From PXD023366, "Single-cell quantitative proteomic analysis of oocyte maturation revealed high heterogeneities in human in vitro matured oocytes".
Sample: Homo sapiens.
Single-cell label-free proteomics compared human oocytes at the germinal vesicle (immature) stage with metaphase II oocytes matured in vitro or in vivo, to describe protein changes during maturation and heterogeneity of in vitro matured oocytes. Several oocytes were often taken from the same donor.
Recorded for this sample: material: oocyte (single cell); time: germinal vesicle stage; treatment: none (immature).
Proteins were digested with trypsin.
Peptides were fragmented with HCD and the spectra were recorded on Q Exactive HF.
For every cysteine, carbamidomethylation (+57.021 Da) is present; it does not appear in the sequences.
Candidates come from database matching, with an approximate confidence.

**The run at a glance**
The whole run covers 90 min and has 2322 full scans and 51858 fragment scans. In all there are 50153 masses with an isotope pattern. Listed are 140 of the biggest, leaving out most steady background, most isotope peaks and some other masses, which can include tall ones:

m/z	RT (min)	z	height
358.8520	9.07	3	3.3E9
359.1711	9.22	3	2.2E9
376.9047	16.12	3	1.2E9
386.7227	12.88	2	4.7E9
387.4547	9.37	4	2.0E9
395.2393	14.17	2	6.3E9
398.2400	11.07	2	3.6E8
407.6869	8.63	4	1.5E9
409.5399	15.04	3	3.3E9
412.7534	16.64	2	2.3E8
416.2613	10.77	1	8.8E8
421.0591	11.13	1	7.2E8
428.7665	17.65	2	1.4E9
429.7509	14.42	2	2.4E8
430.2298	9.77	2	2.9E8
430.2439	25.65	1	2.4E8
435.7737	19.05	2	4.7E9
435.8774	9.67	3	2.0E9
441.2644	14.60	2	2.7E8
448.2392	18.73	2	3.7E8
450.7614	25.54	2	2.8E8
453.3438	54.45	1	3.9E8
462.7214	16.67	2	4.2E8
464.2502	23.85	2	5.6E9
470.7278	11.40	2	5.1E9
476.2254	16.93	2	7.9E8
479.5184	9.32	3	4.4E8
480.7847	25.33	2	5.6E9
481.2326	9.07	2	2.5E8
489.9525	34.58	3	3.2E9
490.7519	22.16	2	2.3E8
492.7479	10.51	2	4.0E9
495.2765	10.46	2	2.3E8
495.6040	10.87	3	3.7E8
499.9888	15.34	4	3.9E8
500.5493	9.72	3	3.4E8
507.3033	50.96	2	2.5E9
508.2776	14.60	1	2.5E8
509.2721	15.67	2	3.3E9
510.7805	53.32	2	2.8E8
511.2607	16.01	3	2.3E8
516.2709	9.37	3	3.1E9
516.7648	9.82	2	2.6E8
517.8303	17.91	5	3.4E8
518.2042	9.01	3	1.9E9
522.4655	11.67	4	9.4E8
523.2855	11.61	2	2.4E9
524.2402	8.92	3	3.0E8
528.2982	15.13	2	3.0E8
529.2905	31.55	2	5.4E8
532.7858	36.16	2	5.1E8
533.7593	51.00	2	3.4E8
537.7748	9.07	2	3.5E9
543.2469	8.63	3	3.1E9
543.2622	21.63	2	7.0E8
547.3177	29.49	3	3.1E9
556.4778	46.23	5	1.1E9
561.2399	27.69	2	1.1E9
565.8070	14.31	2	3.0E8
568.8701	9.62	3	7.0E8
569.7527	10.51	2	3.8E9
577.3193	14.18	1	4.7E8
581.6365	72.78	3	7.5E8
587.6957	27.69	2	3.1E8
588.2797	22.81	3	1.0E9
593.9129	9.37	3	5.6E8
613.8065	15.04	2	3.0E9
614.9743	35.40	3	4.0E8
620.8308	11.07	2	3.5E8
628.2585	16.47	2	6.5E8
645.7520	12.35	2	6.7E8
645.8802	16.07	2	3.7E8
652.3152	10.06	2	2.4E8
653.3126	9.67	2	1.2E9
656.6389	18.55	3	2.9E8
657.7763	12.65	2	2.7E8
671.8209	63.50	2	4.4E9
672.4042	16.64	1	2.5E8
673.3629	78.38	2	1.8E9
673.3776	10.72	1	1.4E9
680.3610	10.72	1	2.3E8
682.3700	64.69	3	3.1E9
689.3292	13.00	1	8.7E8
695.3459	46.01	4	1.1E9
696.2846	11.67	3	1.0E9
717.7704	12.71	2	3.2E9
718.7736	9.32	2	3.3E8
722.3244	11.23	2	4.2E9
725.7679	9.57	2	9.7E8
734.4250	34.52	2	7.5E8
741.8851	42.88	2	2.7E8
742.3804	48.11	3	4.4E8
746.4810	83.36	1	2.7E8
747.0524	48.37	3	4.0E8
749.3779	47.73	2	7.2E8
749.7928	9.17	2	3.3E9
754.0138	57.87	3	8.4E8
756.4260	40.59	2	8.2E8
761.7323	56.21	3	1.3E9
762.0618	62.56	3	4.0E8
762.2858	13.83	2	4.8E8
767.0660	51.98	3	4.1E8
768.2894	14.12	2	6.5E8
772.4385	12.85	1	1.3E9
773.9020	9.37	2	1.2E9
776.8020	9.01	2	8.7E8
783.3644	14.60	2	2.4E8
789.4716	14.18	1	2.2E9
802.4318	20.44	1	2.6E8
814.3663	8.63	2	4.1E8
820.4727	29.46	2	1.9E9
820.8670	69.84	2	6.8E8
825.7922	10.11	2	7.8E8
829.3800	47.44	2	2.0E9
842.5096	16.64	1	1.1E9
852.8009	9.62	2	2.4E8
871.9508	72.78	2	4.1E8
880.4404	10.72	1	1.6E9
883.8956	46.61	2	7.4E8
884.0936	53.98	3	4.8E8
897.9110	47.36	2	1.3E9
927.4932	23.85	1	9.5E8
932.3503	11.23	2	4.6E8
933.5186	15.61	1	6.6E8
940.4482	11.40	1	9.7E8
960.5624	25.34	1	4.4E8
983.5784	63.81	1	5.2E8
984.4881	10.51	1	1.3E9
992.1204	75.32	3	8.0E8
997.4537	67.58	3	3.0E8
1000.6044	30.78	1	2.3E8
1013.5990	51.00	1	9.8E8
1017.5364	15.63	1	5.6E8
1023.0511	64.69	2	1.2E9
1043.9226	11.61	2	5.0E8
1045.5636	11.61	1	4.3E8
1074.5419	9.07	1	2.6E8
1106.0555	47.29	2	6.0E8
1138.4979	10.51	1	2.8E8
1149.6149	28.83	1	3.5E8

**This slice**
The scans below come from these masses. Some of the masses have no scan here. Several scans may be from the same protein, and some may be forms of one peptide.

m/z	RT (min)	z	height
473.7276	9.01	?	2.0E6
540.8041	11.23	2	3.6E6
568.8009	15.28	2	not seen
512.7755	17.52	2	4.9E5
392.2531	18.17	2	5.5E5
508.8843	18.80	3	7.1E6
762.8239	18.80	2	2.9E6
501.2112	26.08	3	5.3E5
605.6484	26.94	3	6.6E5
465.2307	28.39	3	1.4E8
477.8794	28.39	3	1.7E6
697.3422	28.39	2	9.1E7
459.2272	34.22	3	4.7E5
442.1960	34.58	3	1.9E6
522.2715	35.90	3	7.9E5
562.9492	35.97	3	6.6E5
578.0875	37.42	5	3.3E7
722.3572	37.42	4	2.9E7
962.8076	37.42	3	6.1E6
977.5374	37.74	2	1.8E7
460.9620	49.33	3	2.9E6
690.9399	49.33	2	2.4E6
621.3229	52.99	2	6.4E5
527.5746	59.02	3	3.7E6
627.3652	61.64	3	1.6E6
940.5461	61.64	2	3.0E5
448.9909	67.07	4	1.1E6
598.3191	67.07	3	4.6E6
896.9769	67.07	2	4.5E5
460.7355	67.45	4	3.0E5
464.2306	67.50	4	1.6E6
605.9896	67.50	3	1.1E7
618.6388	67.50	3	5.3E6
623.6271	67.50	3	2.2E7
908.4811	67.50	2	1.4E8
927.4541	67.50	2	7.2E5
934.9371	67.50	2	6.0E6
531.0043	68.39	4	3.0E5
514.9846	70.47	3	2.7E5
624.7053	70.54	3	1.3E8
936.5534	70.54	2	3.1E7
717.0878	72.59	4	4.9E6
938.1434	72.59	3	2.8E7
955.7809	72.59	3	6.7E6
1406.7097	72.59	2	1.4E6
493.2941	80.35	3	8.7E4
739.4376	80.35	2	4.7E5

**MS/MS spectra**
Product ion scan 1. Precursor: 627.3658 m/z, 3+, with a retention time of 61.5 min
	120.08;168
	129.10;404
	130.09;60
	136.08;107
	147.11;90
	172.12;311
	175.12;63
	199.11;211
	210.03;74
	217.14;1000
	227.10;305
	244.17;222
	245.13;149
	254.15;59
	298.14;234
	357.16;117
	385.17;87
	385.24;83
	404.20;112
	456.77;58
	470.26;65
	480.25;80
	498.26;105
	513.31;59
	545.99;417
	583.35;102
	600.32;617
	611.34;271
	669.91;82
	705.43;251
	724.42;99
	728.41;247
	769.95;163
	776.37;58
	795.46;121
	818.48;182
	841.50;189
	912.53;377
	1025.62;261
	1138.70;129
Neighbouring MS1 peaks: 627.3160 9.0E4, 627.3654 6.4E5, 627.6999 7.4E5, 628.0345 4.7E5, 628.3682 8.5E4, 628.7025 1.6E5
Assignments: a2 (217.14), y5 (600.32), y15(3+) (545.99), y1-H2O (129.10), y8 (912.53), internal-PE (227.10), internal-PEASLL (611.34), y9 (1025.62), y13(2+) (705.43), y6 (728.41), internal-PEA (298.14), y2 (244.17), internal-PE-CO (199.11), y7 (841.50), y15(2+) (818.48), y14(2+) (769.95), b2 (245.13), y10 (1138.70), internal-PVC (357.16), y3 (404.20), internal-PEASL (498.26), y1 (147.11), internal-PEAS (385.17), internal-ASLL (385.24), y12(2+) (669.91), y1-NH3 (130.09), y9(2+) (513.31), y8(2+) (456.77)
Candidate: MLPEASLLIAIKPVCPK
Confidence: 99%
Other possibilities: none
Protein: NACHT, LRR and PYD domains-containing protein 4 (NLRP4, Q96MN2)

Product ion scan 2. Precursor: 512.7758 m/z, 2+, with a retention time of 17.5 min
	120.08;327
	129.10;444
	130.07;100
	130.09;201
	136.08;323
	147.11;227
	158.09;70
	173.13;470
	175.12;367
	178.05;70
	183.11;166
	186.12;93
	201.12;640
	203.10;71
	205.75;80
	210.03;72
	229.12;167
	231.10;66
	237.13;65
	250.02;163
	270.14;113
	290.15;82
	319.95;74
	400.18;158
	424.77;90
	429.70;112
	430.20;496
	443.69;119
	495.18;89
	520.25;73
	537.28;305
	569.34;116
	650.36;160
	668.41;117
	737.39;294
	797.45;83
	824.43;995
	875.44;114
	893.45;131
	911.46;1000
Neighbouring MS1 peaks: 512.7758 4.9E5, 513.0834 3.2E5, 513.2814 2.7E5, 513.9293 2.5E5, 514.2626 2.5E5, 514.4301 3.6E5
Assignments: y8 (911.46), y7 (824.43), b2 (201.12), a2 (173.13), y1 (175.12), Imm-F (120.08), y4 (537.28), y6 (737.39), b2-H2O (183.11), y5 (650.36), y8-H2O (893.45), b3-H2O (270.14), y4-NH3 (520.25), y1-NH3 (158.09)
Candidate: ISSSLNTFR
Confidence: 99%
Other possibilities: none
Protein: Tubulin-folding cofactor B (TBCB, Q99426)

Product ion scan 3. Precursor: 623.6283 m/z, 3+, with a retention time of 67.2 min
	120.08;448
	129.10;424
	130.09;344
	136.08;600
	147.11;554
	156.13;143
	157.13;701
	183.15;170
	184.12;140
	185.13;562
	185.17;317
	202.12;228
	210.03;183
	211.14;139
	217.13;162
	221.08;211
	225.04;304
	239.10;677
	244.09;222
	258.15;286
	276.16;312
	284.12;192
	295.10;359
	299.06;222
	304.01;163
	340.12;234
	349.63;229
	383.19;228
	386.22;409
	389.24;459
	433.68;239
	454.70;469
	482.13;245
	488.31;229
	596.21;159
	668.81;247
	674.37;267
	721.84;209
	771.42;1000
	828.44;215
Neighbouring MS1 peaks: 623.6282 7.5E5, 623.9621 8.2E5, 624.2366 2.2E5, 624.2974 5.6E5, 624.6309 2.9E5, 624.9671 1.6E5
Assignments: y7 (771.42), a2 (157.13), Imm-Y (136.08), b2 (185.13), y1 (147.11), y3 (389.24), Imm-F (120.08), y1-H2O (129.10), y7(2+) (386.22), y1-NH3 (130.09), y2 (276.16), y2-H2O (258.15), y6 (674.37), y4 (488.31), internal-PGEV (383.19), internal-PGE (284.12), internal-PL-CO (183.15), internal-PL (211.14)
Candidate: LAQDPFPLYPGEVLEK and an iron(III) ion in place of three protons (+52.911 Da), position not fixed by the fragments
Confidence: 40%
Other possibilities: anything else, probability 60%
Protein: Major vault protein (MVP, Q14764), if the peptide is right

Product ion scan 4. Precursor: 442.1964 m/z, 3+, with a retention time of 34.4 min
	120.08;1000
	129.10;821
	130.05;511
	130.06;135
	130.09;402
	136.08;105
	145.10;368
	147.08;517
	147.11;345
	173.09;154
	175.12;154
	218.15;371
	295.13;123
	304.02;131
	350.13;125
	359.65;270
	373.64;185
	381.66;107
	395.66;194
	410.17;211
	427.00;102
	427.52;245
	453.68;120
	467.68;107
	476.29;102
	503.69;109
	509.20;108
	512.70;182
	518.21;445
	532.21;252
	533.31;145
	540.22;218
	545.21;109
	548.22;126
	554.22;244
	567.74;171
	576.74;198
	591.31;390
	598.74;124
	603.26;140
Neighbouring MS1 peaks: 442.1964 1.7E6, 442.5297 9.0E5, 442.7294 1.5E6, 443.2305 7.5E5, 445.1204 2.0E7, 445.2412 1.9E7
Assignments: Imm-F (120.08), y1-H2O (129.10), y9-H2O(2+) (518.21), y1-NH3 (130.09), y2 (218.15), a2 (145.10), y1 (147.11), y10(2+) (576.74), y10-H2O(2+) (567.74), b2 (173.09), y11-H2O(2+) (603.26), y8(2+) (453.68)
Candidate: TAVFGFETSEAK with a calcium ion in place of two protons (+37.947 Da) (unlocalised)
Confidence: 40%
Other possibilities: anything else, probability 60%
Protein: Major vault protein (MVP, Q14764), if the peptide is right

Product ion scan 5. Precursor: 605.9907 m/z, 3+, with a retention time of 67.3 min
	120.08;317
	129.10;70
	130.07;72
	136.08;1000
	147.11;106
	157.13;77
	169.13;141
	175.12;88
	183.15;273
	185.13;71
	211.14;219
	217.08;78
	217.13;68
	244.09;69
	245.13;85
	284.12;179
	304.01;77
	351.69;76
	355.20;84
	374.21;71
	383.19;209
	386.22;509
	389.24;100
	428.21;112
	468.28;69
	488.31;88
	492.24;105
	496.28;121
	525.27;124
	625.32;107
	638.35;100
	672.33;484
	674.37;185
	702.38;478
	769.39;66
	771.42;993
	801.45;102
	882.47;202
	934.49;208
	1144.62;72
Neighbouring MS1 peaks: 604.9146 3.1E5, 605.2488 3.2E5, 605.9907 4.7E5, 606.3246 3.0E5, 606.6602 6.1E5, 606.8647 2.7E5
Assignments: Imm-Y (136.08), y7 (771.42), y7(2+) (386.22), b6 (672.33), Imm-F (120.08), internal-PL-CO (183.15), internal-PL (211.14), internal-PGEV (383.19), y8 (934.49), b8 (882.47), y6 (674.37), internal-PGE (284.12), b5 (525.27), internal-PGEVL (496.28), b4 (428.21), internal-PGEVLE (625.32), y1 (147.11), y3 (389.24), y4 (488.31), internal-PF (245.13), a2 (157.13), y10 (1144.62), b2 (185.13), internal-PLY (374.21), y1-H2O (129.10), internal-QD (244.09), internal-PF-CO (217.13), b7 (769.39)
Candidate: LAQDPFPLYPGEVLEK
Confidence: 99%
Other possibilities: none
Protein: Major vault protein (MVP, Q14764)

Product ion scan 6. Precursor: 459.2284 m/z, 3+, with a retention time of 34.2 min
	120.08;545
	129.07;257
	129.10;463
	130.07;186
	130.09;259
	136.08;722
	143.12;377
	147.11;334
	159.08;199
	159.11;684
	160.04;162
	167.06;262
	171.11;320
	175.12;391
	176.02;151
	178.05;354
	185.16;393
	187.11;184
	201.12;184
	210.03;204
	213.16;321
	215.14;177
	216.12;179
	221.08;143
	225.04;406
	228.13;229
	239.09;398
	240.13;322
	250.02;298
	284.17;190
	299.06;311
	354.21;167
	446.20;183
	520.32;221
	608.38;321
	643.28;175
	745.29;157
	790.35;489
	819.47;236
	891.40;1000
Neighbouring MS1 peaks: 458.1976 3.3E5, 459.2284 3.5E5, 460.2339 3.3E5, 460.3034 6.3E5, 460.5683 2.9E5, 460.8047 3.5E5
Assignments: y7 (891.40), Imm-F (120.08), y6 (790.35), y1-H2O (129.10), y1 (147.11), y1-NH3 (130.09), b2 (129.07), b3 (228.13), y2 (284.17), y7(2+) (446.20), y3(2+) (216.12), y5 (643.28)
Candidate: GAVASVTFD[-18.0106]DFHK
Confidence: 45%
Other possibilities: GAVASVTFDD[-18.0106]FHK, probability 45%
The doubt is over which residue is modified.
Protein: Major vault protein (MVP, Q14764)

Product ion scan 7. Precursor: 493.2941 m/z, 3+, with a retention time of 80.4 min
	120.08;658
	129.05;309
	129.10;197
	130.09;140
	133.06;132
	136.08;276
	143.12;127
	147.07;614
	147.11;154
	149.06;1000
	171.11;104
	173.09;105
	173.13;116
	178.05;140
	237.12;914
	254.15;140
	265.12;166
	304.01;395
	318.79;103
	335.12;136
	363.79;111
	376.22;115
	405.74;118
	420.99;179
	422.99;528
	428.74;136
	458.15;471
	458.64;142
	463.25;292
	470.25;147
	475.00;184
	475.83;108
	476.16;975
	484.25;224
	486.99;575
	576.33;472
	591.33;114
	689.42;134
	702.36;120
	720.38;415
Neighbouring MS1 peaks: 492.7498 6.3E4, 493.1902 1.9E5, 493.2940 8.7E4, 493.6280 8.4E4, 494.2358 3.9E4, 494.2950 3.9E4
Assignments: Imm-F (120.08), y6 (576.33), y5 (463.25), y1-H2O (129.10), y1 (147.11), b3-H2O (254.15), y1-NH3 (130.09), y7 (689.42), y4 (376.22), b2 (173.09)
Candidate: ATVAVLSFILSSAAK
Confidence: 90%
Other possibilities: none
Protein: COMM domain-containing protein 4 (COMMD4, Q9H0A8)

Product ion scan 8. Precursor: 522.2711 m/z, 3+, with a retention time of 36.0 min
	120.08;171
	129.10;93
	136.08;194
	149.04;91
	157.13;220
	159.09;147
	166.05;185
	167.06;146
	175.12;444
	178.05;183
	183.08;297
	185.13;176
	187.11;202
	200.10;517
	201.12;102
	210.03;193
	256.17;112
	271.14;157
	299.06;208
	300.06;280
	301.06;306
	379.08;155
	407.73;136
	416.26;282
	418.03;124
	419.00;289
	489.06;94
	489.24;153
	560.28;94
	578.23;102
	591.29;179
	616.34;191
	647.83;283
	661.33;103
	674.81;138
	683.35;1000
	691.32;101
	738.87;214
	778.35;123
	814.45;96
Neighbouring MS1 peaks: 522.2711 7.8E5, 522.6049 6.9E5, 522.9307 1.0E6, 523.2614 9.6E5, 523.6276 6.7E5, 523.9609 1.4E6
Assignments: y12(2+) (683.35), b2 (200.10), y1 (175.12), b2-NH3 (183.08), y11(2+) (647.83), y3 (416.26), internal-AL-CO (157.13), y13-NH3(2+) (738.87), y5 (616.34), y10(2+) (591.29), internal-AL (185.13), b3 (271.14), internal-ALA (256.17)
Candidate: AQALAIETEAELQR and a sodium ion in place of a proton (+21.982 Da), position not fixed by the fragments
Confidence: 40%
Other possibilities: anything else, probability 60%
Protein: Major vault protein (MVP, Q14764), if the peptide is right

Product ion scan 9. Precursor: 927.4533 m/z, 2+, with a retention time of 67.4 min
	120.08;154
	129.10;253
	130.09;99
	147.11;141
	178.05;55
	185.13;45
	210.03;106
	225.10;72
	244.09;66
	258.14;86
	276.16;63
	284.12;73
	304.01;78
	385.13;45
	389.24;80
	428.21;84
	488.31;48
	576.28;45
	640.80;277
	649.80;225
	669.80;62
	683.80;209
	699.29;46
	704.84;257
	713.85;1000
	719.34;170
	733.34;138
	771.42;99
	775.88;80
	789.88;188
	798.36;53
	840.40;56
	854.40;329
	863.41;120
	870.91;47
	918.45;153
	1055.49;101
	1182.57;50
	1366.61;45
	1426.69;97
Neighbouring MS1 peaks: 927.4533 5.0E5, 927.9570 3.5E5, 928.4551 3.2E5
Against scan 5, the neutral mass is about 37.94 Da heavier. Recurring here: scan 5's b2, b4, y1, y3 and y4. Shifted by that mass: scan 5's y10 to 1182.57.
Assignments: y12(2+) (713.85), y12-H2O(2+) (704.84), y1-H2O (129.10), Imm-F (120.08), precursor-H2O(2+) (918.45), y1 (147.11), y1-NH3 (130.09), y12 (1426.69), y2-H2O (258.14), b4 (428.21), y3 (389.24), internal-QD (244.09), y2 (276.16), y10 (1182.57), y4 (488.31), y15(2+) (870.91), b2 (185.13), b12 (1366.61)
Candidate: LAQDPFPLYPGEVLEK plus a calcium ion in place of two protons (+37.947 Da), site not determined
Confidence: 90%
Other possibilities: none
Protein: Major vault protein (MVP, Q14764)

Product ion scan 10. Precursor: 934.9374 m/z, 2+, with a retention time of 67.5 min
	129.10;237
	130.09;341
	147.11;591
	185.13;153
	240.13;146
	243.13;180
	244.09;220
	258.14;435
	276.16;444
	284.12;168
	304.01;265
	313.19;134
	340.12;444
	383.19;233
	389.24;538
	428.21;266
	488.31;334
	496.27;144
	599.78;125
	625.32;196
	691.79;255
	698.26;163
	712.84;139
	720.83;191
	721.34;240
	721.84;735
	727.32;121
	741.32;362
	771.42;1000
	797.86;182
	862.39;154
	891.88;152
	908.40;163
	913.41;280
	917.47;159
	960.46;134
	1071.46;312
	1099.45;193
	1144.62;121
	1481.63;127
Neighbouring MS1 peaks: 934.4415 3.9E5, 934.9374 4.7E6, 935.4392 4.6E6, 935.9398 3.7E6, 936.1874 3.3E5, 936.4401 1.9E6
Assignments: no ion series assigned
Candidate: unknown

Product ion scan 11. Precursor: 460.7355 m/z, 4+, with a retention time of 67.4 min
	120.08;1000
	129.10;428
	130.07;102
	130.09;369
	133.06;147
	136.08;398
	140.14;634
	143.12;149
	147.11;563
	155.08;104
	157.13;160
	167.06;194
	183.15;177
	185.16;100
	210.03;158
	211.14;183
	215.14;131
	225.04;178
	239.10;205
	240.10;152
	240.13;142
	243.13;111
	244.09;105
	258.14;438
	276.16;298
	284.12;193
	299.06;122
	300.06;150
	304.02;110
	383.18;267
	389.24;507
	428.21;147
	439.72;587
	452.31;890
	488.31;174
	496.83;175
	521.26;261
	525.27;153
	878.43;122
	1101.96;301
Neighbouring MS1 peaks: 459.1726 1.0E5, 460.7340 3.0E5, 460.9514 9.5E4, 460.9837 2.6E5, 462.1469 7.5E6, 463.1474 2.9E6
Assignments: no ion series assigned
Candidate: unidentified

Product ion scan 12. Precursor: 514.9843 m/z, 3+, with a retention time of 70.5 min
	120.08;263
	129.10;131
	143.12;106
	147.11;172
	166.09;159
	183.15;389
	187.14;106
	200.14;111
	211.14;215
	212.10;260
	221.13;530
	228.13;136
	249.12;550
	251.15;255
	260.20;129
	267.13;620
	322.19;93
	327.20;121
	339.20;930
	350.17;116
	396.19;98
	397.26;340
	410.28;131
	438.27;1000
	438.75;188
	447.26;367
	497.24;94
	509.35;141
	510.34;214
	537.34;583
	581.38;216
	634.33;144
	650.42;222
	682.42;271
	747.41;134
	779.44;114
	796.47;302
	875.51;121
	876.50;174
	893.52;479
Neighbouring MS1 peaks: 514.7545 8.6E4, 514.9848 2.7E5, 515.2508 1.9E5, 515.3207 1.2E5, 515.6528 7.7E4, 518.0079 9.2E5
Assignments: b4 (438.27), b3 (339.20), b5 (537.34), y8 (893.52), a2 (183.15), y8(2+) (447.26), y3 (397.26), y7 (796.47), y6 (682.42), internal-PN (212.10), internal-LH (251.15), b6 (650.42), y5 (581.38), b2 (211.14), y4 (510.34), y8-NH3(2+) (438.75), y8-NH3 (876.50), y1 (147.11), internal-PNTALH (634.33), a5 (509.35), internal-QV (228.13), a4 (410.28), y1-H2O (129.10), y2 (260.20), y8-H2O (875.51), internal-QVV (327.20), y7-NH3 (779.44), internal-QV-CO (200.14), internal-ALH (322.19)
Candidate: PLQVVLPNTALHLK
Confidence: 99%
Other possibilities: none
Protein: Major vault protein (MVP, Q14764)

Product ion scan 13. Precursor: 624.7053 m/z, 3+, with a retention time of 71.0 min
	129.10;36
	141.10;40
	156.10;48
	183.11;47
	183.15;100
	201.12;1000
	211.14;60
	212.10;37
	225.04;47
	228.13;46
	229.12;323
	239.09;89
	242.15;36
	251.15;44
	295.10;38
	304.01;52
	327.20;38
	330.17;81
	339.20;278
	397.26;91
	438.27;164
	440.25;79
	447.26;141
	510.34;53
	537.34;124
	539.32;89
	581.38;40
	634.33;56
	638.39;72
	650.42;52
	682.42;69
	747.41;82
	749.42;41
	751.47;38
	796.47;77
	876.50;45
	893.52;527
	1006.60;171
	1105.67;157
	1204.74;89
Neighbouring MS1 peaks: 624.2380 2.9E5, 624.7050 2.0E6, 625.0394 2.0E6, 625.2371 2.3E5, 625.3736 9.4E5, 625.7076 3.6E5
Against scan 12, this peptide measures about 329.16 Da heavier. Shared peaks include that scan's y3, y4, y5, y6, y7, y8 and y8(2+).
Assignments: a2 (201.12), y8 (893.52), b2 (229.12), internal-PLQ (339.20), y9 (1006.60), internal-PLQV (438.27), y10 (1105.67), y8(2+) (447.26), internal-PLQVV (537.34), internal-PL-CO (183.15), y3 (397.26), y11 (1204.74), b3 (330.17), internal-TPLQ (440.25), y7 (796.47), y6 (682.42), internal-PL (211.14), internal-PNTALH (634.33), y4 (510.34), internal-PLQVVL (650.42), internal-QV (228.13), y8-NH3 (876.50), internal-LH (251.15), b7-H2O (749.42), y5 (581.38), internal-QVV (327.20), internal-PN (212.10), y1-H2O (129.10), internal-LQ (242.15)
Candidate: DITPLQVVLPNTALHLK
Confidence: 99%
Other possibilities: none
Protein: Major vault protein (MVP, Q14764)

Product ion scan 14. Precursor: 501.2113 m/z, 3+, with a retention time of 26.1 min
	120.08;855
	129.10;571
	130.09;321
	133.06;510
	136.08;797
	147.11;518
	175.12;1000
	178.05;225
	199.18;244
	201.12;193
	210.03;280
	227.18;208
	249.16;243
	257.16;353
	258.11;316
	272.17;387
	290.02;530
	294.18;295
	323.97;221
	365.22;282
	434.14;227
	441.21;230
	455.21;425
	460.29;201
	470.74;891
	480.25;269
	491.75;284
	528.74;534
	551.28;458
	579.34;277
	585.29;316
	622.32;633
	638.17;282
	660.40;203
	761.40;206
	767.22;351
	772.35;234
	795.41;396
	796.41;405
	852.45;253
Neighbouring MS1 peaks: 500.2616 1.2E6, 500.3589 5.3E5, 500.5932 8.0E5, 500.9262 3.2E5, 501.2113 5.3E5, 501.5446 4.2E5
Assignments: Imm-F (120.08), y6 (622.32), y1-H2O (129.10), y1 (147.11), y5 (551.28), b6 (767.22), y1-NH3 (130.09), internal-AAD (258.11), y2 (294.18), b5 (638.17), y3 (365.22), y4 (480.25)
Candidate: AQQEQELAADAFK plus an iron(III) ion in place of three protons (+52.911 Da), site not determined
Confidence: 90%
Other possibilities: none
Protein: Glucosidase 2 subunit beta (PRKCSH, P14314)

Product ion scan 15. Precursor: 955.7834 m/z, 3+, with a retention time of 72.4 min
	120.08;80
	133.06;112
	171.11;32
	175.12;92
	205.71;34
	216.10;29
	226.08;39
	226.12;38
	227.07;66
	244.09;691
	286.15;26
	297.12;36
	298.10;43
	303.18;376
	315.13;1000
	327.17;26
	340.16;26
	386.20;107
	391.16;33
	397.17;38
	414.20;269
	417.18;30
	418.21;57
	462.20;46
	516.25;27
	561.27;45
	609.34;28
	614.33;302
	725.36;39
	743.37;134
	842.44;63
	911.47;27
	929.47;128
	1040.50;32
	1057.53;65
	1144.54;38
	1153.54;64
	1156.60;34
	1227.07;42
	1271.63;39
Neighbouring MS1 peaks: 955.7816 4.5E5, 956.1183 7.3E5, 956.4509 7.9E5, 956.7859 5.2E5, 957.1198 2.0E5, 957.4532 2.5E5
Assignments: b3 (315.13), b2 (244.09), y2 (303.18), y5 (614.33), b4 (414.20), y6 (743.37), y8 (929.47), a4 (386.20), y1 (175.12), Imm-F (120.08), b2-NH3 (227.07), y9 (1057.53), y7 (842.44), y3 (418.21), b5 (561.27), b3-NH3 (298.10), y6-H2O (725.36), b2-H2O (226.08), internal-PQ (226.12), b4-NH3 (397.17), b3-H2O (297.12), y10 (1156.60), internal-AV (171.11), a2 (216.10), internal-PQNGLV (609.34), y8-H2O (911.47), internal-PQN (340.16), y2-NH3 (286.15)
Candidate: DQAVFPQNGLVVSSVDVQSVEPVDQR with an iron(III) ion in place of three protons (+52.911 Da) (unlocalised)
Confidence: 90%
Other possibilities: none
Protein: Major vault protein (MVP, Q14764)

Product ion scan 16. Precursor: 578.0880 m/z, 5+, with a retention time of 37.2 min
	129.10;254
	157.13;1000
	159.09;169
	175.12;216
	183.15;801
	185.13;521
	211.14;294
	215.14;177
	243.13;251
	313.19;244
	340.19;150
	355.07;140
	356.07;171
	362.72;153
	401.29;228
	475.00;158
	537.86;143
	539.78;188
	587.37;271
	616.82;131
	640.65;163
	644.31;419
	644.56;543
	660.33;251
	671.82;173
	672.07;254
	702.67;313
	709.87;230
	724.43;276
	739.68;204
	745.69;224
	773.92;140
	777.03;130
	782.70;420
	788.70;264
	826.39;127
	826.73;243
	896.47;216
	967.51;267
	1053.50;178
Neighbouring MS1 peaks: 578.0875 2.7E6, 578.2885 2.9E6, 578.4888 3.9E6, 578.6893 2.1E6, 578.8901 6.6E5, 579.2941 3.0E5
Assignments: a2 (157.13), internal-PL-CO (183.15), b2 (185.13), y18(3+) (702.67), internal-PL (211.14), y5 (724.43), y4 (587.37), y8 (967.51), y20(3+) (788.70), internal-LE (243.13), y11(2+) (660.33), b3 (313.19), y21(3+)+i (826.73), y12(2+) (709.87), y3 (401.29), y19(3+) (745.69), y1 (175.12), y7 (896.47), y9-NH3(2+) (539.78), y18(2+) (1053.50), internal-LE-CO (215.14), Imm-W (159.09), y16(3+) (640.65), y5(2+) (362.72), internal-PLE (340.19), y13(2+) (773.92), y10(2+) (616.82), y21(3+) (826.39)
Candidate: ALQPLEEGEDEEKVSHQAGDHWLIR
Confidence: 99%
Other possibilities: none
Protein: Major vault protein (MVP, Q14764)

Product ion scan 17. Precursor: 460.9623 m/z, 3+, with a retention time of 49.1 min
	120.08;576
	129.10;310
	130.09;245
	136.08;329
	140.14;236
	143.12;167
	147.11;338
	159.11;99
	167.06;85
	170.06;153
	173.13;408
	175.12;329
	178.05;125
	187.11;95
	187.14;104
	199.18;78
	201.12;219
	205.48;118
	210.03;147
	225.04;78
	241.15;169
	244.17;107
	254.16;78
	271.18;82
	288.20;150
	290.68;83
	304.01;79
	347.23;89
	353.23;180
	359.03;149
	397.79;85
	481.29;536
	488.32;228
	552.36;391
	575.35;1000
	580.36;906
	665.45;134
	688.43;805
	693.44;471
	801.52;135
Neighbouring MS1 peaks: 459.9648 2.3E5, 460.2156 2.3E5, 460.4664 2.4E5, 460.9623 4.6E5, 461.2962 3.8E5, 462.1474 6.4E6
Assignments: y5 (575.35), b5 (580.36), y6 (688.43), b4 (481.29), b6 (693.44), internal-LS-CO (173.13), a5 (552.36), y1 (175.12), y4 (488.32), internal-LS (201.12), b3 (353.23), b4(2+) (241.15), y2 (288.20), y7 (801.52), a6 (665.45), b6(2+) (347.23), b5(2+) (290.68), y2-NH3 (271.18), b2 (254.16)
Candidate: RPVQVLLSSLLR
Confidence: 99%
Other possibilities: none
Protein: NACHT, LRR and PYD domains-containing protein 4 (NLRP4, Q96MN2)

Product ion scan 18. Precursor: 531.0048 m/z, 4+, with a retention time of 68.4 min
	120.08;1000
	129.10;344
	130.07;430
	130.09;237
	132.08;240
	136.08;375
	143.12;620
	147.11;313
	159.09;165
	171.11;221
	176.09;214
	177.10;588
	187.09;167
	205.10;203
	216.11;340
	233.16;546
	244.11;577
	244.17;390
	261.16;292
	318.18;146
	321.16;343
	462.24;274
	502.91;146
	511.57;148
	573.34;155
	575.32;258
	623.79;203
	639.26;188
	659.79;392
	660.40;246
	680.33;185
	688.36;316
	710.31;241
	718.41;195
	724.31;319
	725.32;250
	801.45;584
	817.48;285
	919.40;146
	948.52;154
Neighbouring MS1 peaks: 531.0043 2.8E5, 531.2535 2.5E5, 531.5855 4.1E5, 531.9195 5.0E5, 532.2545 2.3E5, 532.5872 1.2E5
Assignments: a2 (143.12), Imm-Y (136.08), y1-H2O (129.10), y1 (147.11), y3 (462.24), y4 (575.32), y1-NH3 (130.09), b2 (171.11), Imm-W (159.09), y15(2+) (919.40)
Candidate: AVIGSTYMLTQDEVLWEK plus a potassium ion in place of a proton (+37.956 Da), site not determined
Confidence: 40%
Other possibilities: anything else, probability 60%
Protein: Major vault protein (MVP, Q14764), if the peptide is right

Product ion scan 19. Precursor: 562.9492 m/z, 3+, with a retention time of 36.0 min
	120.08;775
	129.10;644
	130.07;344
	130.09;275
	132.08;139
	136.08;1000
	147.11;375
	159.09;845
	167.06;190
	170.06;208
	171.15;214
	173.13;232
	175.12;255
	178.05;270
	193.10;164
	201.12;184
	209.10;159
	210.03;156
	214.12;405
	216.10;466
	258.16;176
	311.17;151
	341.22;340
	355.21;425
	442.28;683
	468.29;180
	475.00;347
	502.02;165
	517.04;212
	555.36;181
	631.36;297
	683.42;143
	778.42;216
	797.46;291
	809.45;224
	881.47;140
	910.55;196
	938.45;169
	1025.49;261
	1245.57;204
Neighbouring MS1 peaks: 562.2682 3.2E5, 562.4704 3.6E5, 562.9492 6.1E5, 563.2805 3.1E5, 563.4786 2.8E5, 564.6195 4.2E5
Assignments: Imm-Y (136.08), Imm-F (120.08), y1-H2O (129.10), y3 (355.21), y1 (147.11), y5 (631.36), y1-NH3 (130.09), y8 (1025.49), a2 (173.13), y6 (778.42), y10 (1245.57), b2 (201.12), y4 (468.29), y7 (938.45), b3-H2O (311.17)
Candidate: ISQLGYSCFYIHAK
Confidence: 99%
Other possibilities: none
Protein: Probable ATP-dependent RNA helicase DDX6 (DDX6, P26196)

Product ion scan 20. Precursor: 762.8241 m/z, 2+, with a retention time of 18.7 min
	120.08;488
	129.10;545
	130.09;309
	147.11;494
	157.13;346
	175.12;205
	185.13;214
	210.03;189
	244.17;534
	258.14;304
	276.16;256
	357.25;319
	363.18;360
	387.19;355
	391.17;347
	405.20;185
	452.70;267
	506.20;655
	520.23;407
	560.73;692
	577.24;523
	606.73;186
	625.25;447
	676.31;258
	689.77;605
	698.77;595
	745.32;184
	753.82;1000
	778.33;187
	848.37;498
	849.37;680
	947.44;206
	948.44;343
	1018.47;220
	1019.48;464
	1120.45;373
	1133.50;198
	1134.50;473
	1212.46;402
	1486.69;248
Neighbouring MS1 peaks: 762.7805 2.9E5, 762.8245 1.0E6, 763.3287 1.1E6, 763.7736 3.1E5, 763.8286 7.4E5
Assignments: precursor-H2O(2+) (753.82), y1-H2O (129.10), y1 (147.11), y4 (520.23), y10 (1212.46), b10 (1120.45), y3-H2O (387.19), a2 (157.13), y1-NH3 (130.09), y2-H2O (258.14), y2 (276.16), b2 (185.13), y10(2+) (606.73), y3 (405.20)
Candidate: ALQPLEEGEDEEK + a calcium ion in place of two protons (+37.947 Da) (site open)
Confidence: 90%
Other possibilities: none
Protein: Major vault protein (MVP, Q14764)

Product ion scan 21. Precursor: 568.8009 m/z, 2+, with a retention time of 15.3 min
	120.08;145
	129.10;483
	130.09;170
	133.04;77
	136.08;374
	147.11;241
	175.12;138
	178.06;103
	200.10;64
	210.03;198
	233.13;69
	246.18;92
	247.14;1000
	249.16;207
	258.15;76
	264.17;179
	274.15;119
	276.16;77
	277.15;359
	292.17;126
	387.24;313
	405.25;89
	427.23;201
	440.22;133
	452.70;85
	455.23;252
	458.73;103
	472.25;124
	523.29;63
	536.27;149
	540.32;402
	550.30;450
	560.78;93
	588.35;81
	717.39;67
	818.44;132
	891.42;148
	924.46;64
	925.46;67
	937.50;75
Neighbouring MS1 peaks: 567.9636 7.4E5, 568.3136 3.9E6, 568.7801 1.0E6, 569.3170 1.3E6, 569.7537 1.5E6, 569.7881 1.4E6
Assignments: y1-H2O (129.10), y1 (147.11), y1-NH3 (130.09), b8 (891.42), y2 (246.18), y8 (937.50), b2 (200.10)
Candidate: AQQLAEVEVK and a sodium ion in place of a proton (+21.982 Da), position not fixed by the fragments
Confidence: 35%
Other possibilities: anything else, probability 65%
Protein: Major vault protein (MVP, Q14764), if the peptide is right

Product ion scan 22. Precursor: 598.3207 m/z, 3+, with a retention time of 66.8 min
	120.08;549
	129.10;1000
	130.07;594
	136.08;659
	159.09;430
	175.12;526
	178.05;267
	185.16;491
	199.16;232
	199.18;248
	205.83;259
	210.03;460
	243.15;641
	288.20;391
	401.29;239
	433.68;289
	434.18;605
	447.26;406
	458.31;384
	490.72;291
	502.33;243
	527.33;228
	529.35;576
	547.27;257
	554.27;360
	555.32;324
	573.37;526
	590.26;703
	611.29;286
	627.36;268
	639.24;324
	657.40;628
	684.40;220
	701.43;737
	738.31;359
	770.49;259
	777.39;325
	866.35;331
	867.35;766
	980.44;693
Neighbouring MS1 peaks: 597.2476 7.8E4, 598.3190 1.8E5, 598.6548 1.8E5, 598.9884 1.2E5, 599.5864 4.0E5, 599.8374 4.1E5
Assignments: y6 (701.43), y5 (573.37), y1 (175.12), y2 (288.20), b7 (866.35), b7(2+) (433.68), y4 (502.33), y3 (401.29), y6-NH3 (684.40)
Candidate: KEVEVVEIIQATIIR with an iron(III) ion in place of three protons (+52.911 Da); the site is not settled
Confidence: 90%
Other possibilities: none
Protein: Major vault protein (MVP, Q14764)

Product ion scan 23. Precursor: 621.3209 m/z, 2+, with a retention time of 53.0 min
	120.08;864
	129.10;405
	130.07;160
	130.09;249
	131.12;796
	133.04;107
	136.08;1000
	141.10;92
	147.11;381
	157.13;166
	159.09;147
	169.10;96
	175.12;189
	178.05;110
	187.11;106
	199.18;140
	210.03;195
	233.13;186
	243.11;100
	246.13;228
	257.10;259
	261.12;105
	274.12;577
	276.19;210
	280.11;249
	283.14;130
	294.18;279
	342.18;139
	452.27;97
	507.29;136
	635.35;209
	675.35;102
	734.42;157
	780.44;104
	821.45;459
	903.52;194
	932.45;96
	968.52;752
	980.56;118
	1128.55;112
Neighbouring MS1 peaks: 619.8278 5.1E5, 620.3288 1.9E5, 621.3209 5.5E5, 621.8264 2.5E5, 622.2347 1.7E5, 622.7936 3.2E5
Assignments: Imm-F (120.08), y8 (968.52), b2 (274.12), y7 (821.45), y1-H2O (129.10), y1 (147.11), y2 (294.18), y1-NH3 (130.09), a2 (246.13), y5 (635.35), y6 (734.42), internal-VQN (342.18), y4 (507.29), y9 (1128.55), Imm-C(cam) (133.04), internal-SV (187.11), internal-QN (243.11), internal-SV-H2O (169.10)
Candidate: LCFSVQNVFK
Confidence: 99%
Other possibilities: none
Protein: NACHT, LRR and PYD domains-containing protein 4 (NLRP4, Q96MN2)

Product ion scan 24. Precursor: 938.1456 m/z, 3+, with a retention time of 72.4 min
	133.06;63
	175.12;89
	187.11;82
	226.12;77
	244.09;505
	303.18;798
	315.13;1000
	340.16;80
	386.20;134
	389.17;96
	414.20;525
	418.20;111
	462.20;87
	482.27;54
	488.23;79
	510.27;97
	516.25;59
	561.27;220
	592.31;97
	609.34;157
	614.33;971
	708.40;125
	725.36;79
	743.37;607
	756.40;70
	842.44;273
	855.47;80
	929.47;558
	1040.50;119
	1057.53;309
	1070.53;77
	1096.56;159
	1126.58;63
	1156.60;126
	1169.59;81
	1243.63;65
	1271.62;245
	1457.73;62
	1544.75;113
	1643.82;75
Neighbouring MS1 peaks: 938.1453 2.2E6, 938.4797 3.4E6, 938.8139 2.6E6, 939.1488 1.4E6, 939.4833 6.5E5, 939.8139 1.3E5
Compared with scan 15, the neutral mass is about 52.91 Da lighter. Shared peaks include scan 15's y2, y3, y5, y6, y7, y8, y9 and y10.
Assignments: b3 (315.13), y5 (614.33), y2 (303.18), y6 (743.37), y8 (929.47), b4 (414.20), b2 (244.09), y9 (1057.53), y7 (842.44), y11 (1271.62), b5 (561.27), internal-PQNGLV (609.34), a4 (386.20), y10 (1156.60), y9-NH3 (1040.50), y14 (1544.75), y3 (418.20), internal-PQNGL (510.27), internal-SSVD (389.17), y1 (175.12), internal-VS (187.11), b11 (1169.59), internal-PQN (340.16), y6-H2O (725.36), b10 (1070.53), internal-PQ (226.12), y15 (1643.82), y21(2+) (1126.58), y13 (1457.73)
Candidate: DQAVFPQNGLVVSSVDVQSVEPVDQR
Confidence: 99%
Other possibilities: none
Protein: Major vault protein (MVP, Q14764)

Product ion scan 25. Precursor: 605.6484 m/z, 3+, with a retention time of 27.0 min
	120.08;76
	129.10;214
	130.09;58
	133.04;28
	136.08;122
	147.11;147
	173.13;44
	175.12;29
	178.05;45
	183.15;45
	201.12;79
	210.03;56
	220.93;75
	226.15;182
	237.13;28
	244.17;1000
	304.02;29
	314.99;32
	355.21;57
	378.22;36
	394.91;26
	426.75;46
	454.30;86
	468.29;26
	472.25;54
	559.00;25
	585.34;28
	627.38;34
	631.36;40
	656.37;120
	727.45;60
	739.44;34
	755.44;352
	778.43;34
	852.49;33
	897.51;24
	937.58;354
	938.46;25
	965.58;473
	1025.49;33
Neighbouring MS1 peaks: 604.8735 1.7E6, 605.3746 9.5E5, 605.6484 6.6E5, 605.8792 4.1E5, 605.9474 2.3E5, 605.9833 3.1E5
Against scan 19, the neutral mass is about 128.10 Da heavier. The peaks in common include that scan's y1, y3, y4, y5, y6, y7 and y8.
Assignments: y1-H2O (129.10), y1 (147.11), Imm-Y (136.08), y2-NH3 (201.12), Imm-F (120.08), y1-NH3 (130.09), y3 (355.21), y5 (631.36), y6 (778.43), b6 (627.38), y8 (1025.49), Imm-C(cam) (133.04), y4 (468.29), y7 (938.46)
Candidate: KISQLGYSCFYIHAK
Confidence: 99%
Other possibilities: none
Protein: Probable ATP-dependent RNA helicase DDX6 (DDX6, P26196)

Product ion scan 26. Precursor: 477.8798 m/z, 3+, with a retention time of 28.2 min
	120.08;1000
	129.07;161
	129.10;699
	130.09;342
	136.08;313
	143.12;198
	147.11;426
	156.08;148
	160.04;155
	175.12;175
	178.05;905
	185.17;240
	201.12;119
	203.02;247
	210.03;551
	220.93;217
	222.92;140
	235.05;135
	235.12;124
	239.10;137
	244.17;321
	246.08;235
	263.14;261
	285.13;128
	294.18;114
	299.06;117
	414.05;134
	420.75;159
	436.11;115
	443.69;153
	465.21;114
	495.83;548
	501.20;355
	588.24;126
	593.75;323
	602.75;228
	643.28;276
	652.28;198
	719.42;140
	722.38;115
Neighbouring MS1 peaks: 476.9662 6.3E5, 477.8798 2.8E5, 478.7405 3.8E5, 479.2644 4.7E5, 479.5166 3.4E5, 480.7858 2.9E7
Assignments: no ion series assigned
Candidate: no confident match

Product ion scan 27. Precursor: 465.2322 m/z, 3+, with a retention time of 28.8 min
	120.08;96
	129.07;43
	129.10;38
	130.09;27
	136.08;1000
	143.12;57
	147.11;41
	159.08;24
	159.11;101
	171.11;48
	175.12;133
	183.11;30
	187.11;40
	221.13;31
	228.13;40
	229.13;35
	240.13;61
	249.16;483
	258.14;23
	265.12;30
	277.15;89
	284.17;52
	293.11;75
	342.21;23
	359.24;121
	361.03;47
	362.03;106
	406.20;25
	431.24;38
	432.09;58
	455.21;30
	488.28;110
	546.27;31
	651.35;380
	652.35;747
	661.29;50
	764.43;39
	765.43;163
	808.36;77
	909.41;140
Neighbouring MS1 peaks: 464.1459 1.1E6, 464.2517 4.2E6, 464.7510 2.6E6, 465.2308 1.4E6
Assignments: y7 (909.41), Imm-F (120.08), y6 (808.36), y2 (284.17), y5 (661.29), b2 (129.07), y1 (147.11), b3 (228.13), y1-H2O (129.10), y3 (431.24), y4 (546.27), y7(2+) (455.21), y1-NH3 (130.09)
Candidate: GAVASVTFDDFHK
Confidence: 90%
Other possibilities: none
Protein: Major vault protein (MVP, Q14764)
Probable co-eluting peptide: YLYEIAR/2 at m/z 464.25, with y1 (175.12), b2 (277.15), y3 (359.24), y4 (488.28), y5 (651.35), y6 (764.43)

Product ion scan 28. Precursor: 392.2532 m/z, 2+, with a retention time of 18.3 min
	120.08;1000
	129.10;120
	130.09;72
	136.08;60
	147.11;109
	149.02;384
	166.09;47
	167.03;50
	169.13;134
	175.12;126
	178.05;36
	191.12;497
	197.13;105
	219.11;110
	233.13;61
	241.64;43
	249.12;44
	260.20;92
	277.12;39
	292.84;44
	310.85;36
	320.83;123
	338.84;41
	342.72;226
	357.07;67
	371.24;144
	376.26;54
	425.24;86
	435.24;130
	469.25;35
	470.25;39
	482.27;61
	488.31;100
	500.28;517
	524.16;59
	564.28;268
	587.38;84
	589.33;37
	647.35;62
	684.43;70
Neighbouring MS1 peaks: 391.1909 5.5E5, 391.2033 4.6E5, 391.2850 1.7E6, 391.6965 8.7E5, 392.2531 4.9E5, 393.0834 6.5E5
Assignments: y6(2+) (342.72), a2 (169.13), y1-H2O (129.10), y1 (147.11), b2 (197.13), y4 (488.31), y2 (260.20), y5 (587.38), y1-NH3 (130.09), y6 (684.43)
Candidate: VPVVEIK
Confidence: 98%
Other possibilities: none
Protein: Intermembrane lipid transfer protein VPS13C (VPS13C, Q709C8)

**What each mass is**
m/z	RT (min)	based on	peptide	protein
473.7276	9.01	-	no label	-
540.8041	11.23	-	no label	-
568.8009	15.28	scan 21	AQQLAEVEVK and a sodium ion in place of a proton (+21.982 Da), position not fixed by the fragments (only a guess)	MVP, if the peptide is right
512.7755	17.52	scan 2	ISSSLNTFR	TBCB
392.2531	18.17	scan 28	VPVVEIK	VPS13C
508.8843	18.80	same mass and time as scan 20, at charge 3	ALQPLEEGEDEEK + a calcium ion in place of two protons (+37.947 Da) (site open)	MVP
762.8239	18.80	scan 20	ALQPLEEGEDEEK + a calcium ion in place of two protons (+37.947 Da) (site open)	MVP
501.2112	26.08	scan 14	AQQEQELAADAFK and an iron(III) ion in place of three protons (+52.911 Da), position not fixed by the fragments	PRKCSH
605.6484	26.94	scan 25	KISQLGYSCFYIHAK	DDX6
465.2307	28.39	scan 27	GAVASVTFDDFHK	MVP
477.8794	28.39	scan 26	no label	-
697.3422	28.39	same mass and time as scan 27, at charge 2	GAVASVTFDDFHK	MVP
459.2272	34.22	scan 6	GAVASVTFD[-18.0106]DFHK (site uncertain)	MVP
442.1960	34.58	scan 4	TAVFGFETSEAK + a calcium ion in place of two protons (+37.947 Da) (site open) (only a guess)	MVP, if the peptide is right
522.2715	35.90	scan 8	AQALAIETEAELQR, carrying a sodium ion in place of a proton (+21.982 Da) at an undetermined site (only a guess)	MVP, if the peptide is right
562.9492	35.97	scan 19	ISQLGYSCFYIHAK	DDX6
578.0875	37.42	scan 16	ALQPLEEGEDEEKVSHQAGDHWLIR	MVP
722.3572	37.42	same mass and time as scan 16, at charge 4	ALQPLEEGEDEEKVSHQAGDHWLIR	MVP
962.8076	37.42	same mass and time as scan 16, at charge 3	ALQPLEEGEDEEKVSHQAGDHWLIR	MVP
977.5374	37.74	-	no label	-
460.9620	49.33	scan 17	RPVQVLLSSLLR	NLRP4
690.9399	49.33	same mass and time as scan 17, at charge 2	RPVQVLLSSLLR	NLRP4
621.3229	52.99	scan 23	LCFSVQNVFK	NLRP4
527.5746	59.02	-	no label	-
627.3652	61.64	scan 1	MLPEASLLIAIKPVCPK	NLRP4
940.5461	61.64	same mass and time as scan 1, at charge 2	MLPEASLLIAIKPVCPK	NLRP4
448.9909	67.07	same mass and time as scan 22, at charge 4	KEVEVVEIIQATIIR with an iron(III) ion in place of three protons (+52.911 Da); the site is not settled	MVP
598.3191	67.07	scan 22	KEVEVVEIIQATIIR with an iron(III) ion in place of three protons (+52.911 Da) (unlocalised)	MVP
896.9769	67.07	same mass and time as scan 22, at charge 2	KEVEVVEIIQATIIR with an iron(III) ion in place of three protons (+52.911 Da) (unlocalised)	MVP
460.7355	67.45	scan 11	no label	-
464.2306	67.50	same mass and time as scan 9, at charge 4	LAQDPFPLYPGEVLEK, carrying a calcium ion in place of two protons (+37.947 Da) at an undetermined site	MVP
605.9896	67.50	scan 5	LAQDPFPLYPGEVLEK	MVP
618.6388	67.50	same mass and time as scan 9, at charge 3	LAQDPFPLYPGEVLEK with a calcium ion in place of two protons (+37.947 Da); the site is not settled	MVP
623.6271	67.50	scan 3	LAQDPFPLYPGEVLEK plus an iron(III) ion in place of three protons (+52.911 Da), site not determined (only a guess)	MVP, if the peptide is right
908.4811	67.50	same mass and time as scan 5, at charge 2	LAQDPFPLYPGEVLEK	MVP
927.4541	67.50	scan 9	LAQDPFPLYPGEVLEK with a calcium ion in place of two protons (+37.947 Da) (unlocalised)	MVP
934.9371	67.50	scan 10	no label	-
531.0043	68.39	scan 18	AVIGSTYMLTQDEVLWEK plus a potassium ion in place of a proton (+37.956 Da), site not determined (only a guess)	MVP, if the peptide is right
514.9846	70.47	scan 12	PLQVVLPNTALHLK	MVP
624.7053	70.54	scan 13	DITPLQVVLPNTALHLK	MVP
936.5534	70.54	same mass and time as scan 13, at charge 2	DITPLQVVLPNTALHLK	MVP
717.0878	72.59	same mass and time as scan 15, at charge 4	DQAVFPQNGLVVSSVDVQSVEPVDQR with an iron(III) ion in place of three protons (+52.911 Da); the site is not settled	MVP
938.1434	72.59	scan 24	DQAVFPQNGLVVSSVDVQSVEPVDQR	MVP
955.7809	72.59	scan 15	DQAVFPQNGLVVSSVDVQSVEPVDQR + an iron(III) ion in place of three protons (+52.911 Da) (site open)	MVP
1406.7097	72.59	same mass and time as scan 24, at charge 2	DQAVFPQNGLVVSSVDVQSVEPVDQR	MVP
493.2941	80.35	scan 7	ATVAVLSFILSSAAK	COMMD4
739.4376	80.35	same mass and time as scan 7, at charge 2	ATVAVLSFILSSAAK	COMMD4

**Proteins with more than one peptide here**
- Scans 1, 17 and 23: 3 peptides of NACHT, LRR and PYD domains-containing protein 4 (NLRP4, Q96MN2). These scans cover residues 255-266, 269-285 and 602-611 of its 994 residues.
- Scans 5, 6, 9, 12, 13, 15, 16, 20, 22, 24 and 27: 8 peptides of Major vault protein (MVP, Q14764). These scans cover residues 92-124, 155-169, 336-360, 581-593 and 624-649 of its 893 residues. Scans 3, 4, 8, 18 and 21 may belong here too.
- Scans 19 and 25: 2 peptides of Probable ATP-dependent RNA helicase DDX6 (DDX6, P26196). These scans cover residues 353-367 of its 483 residues.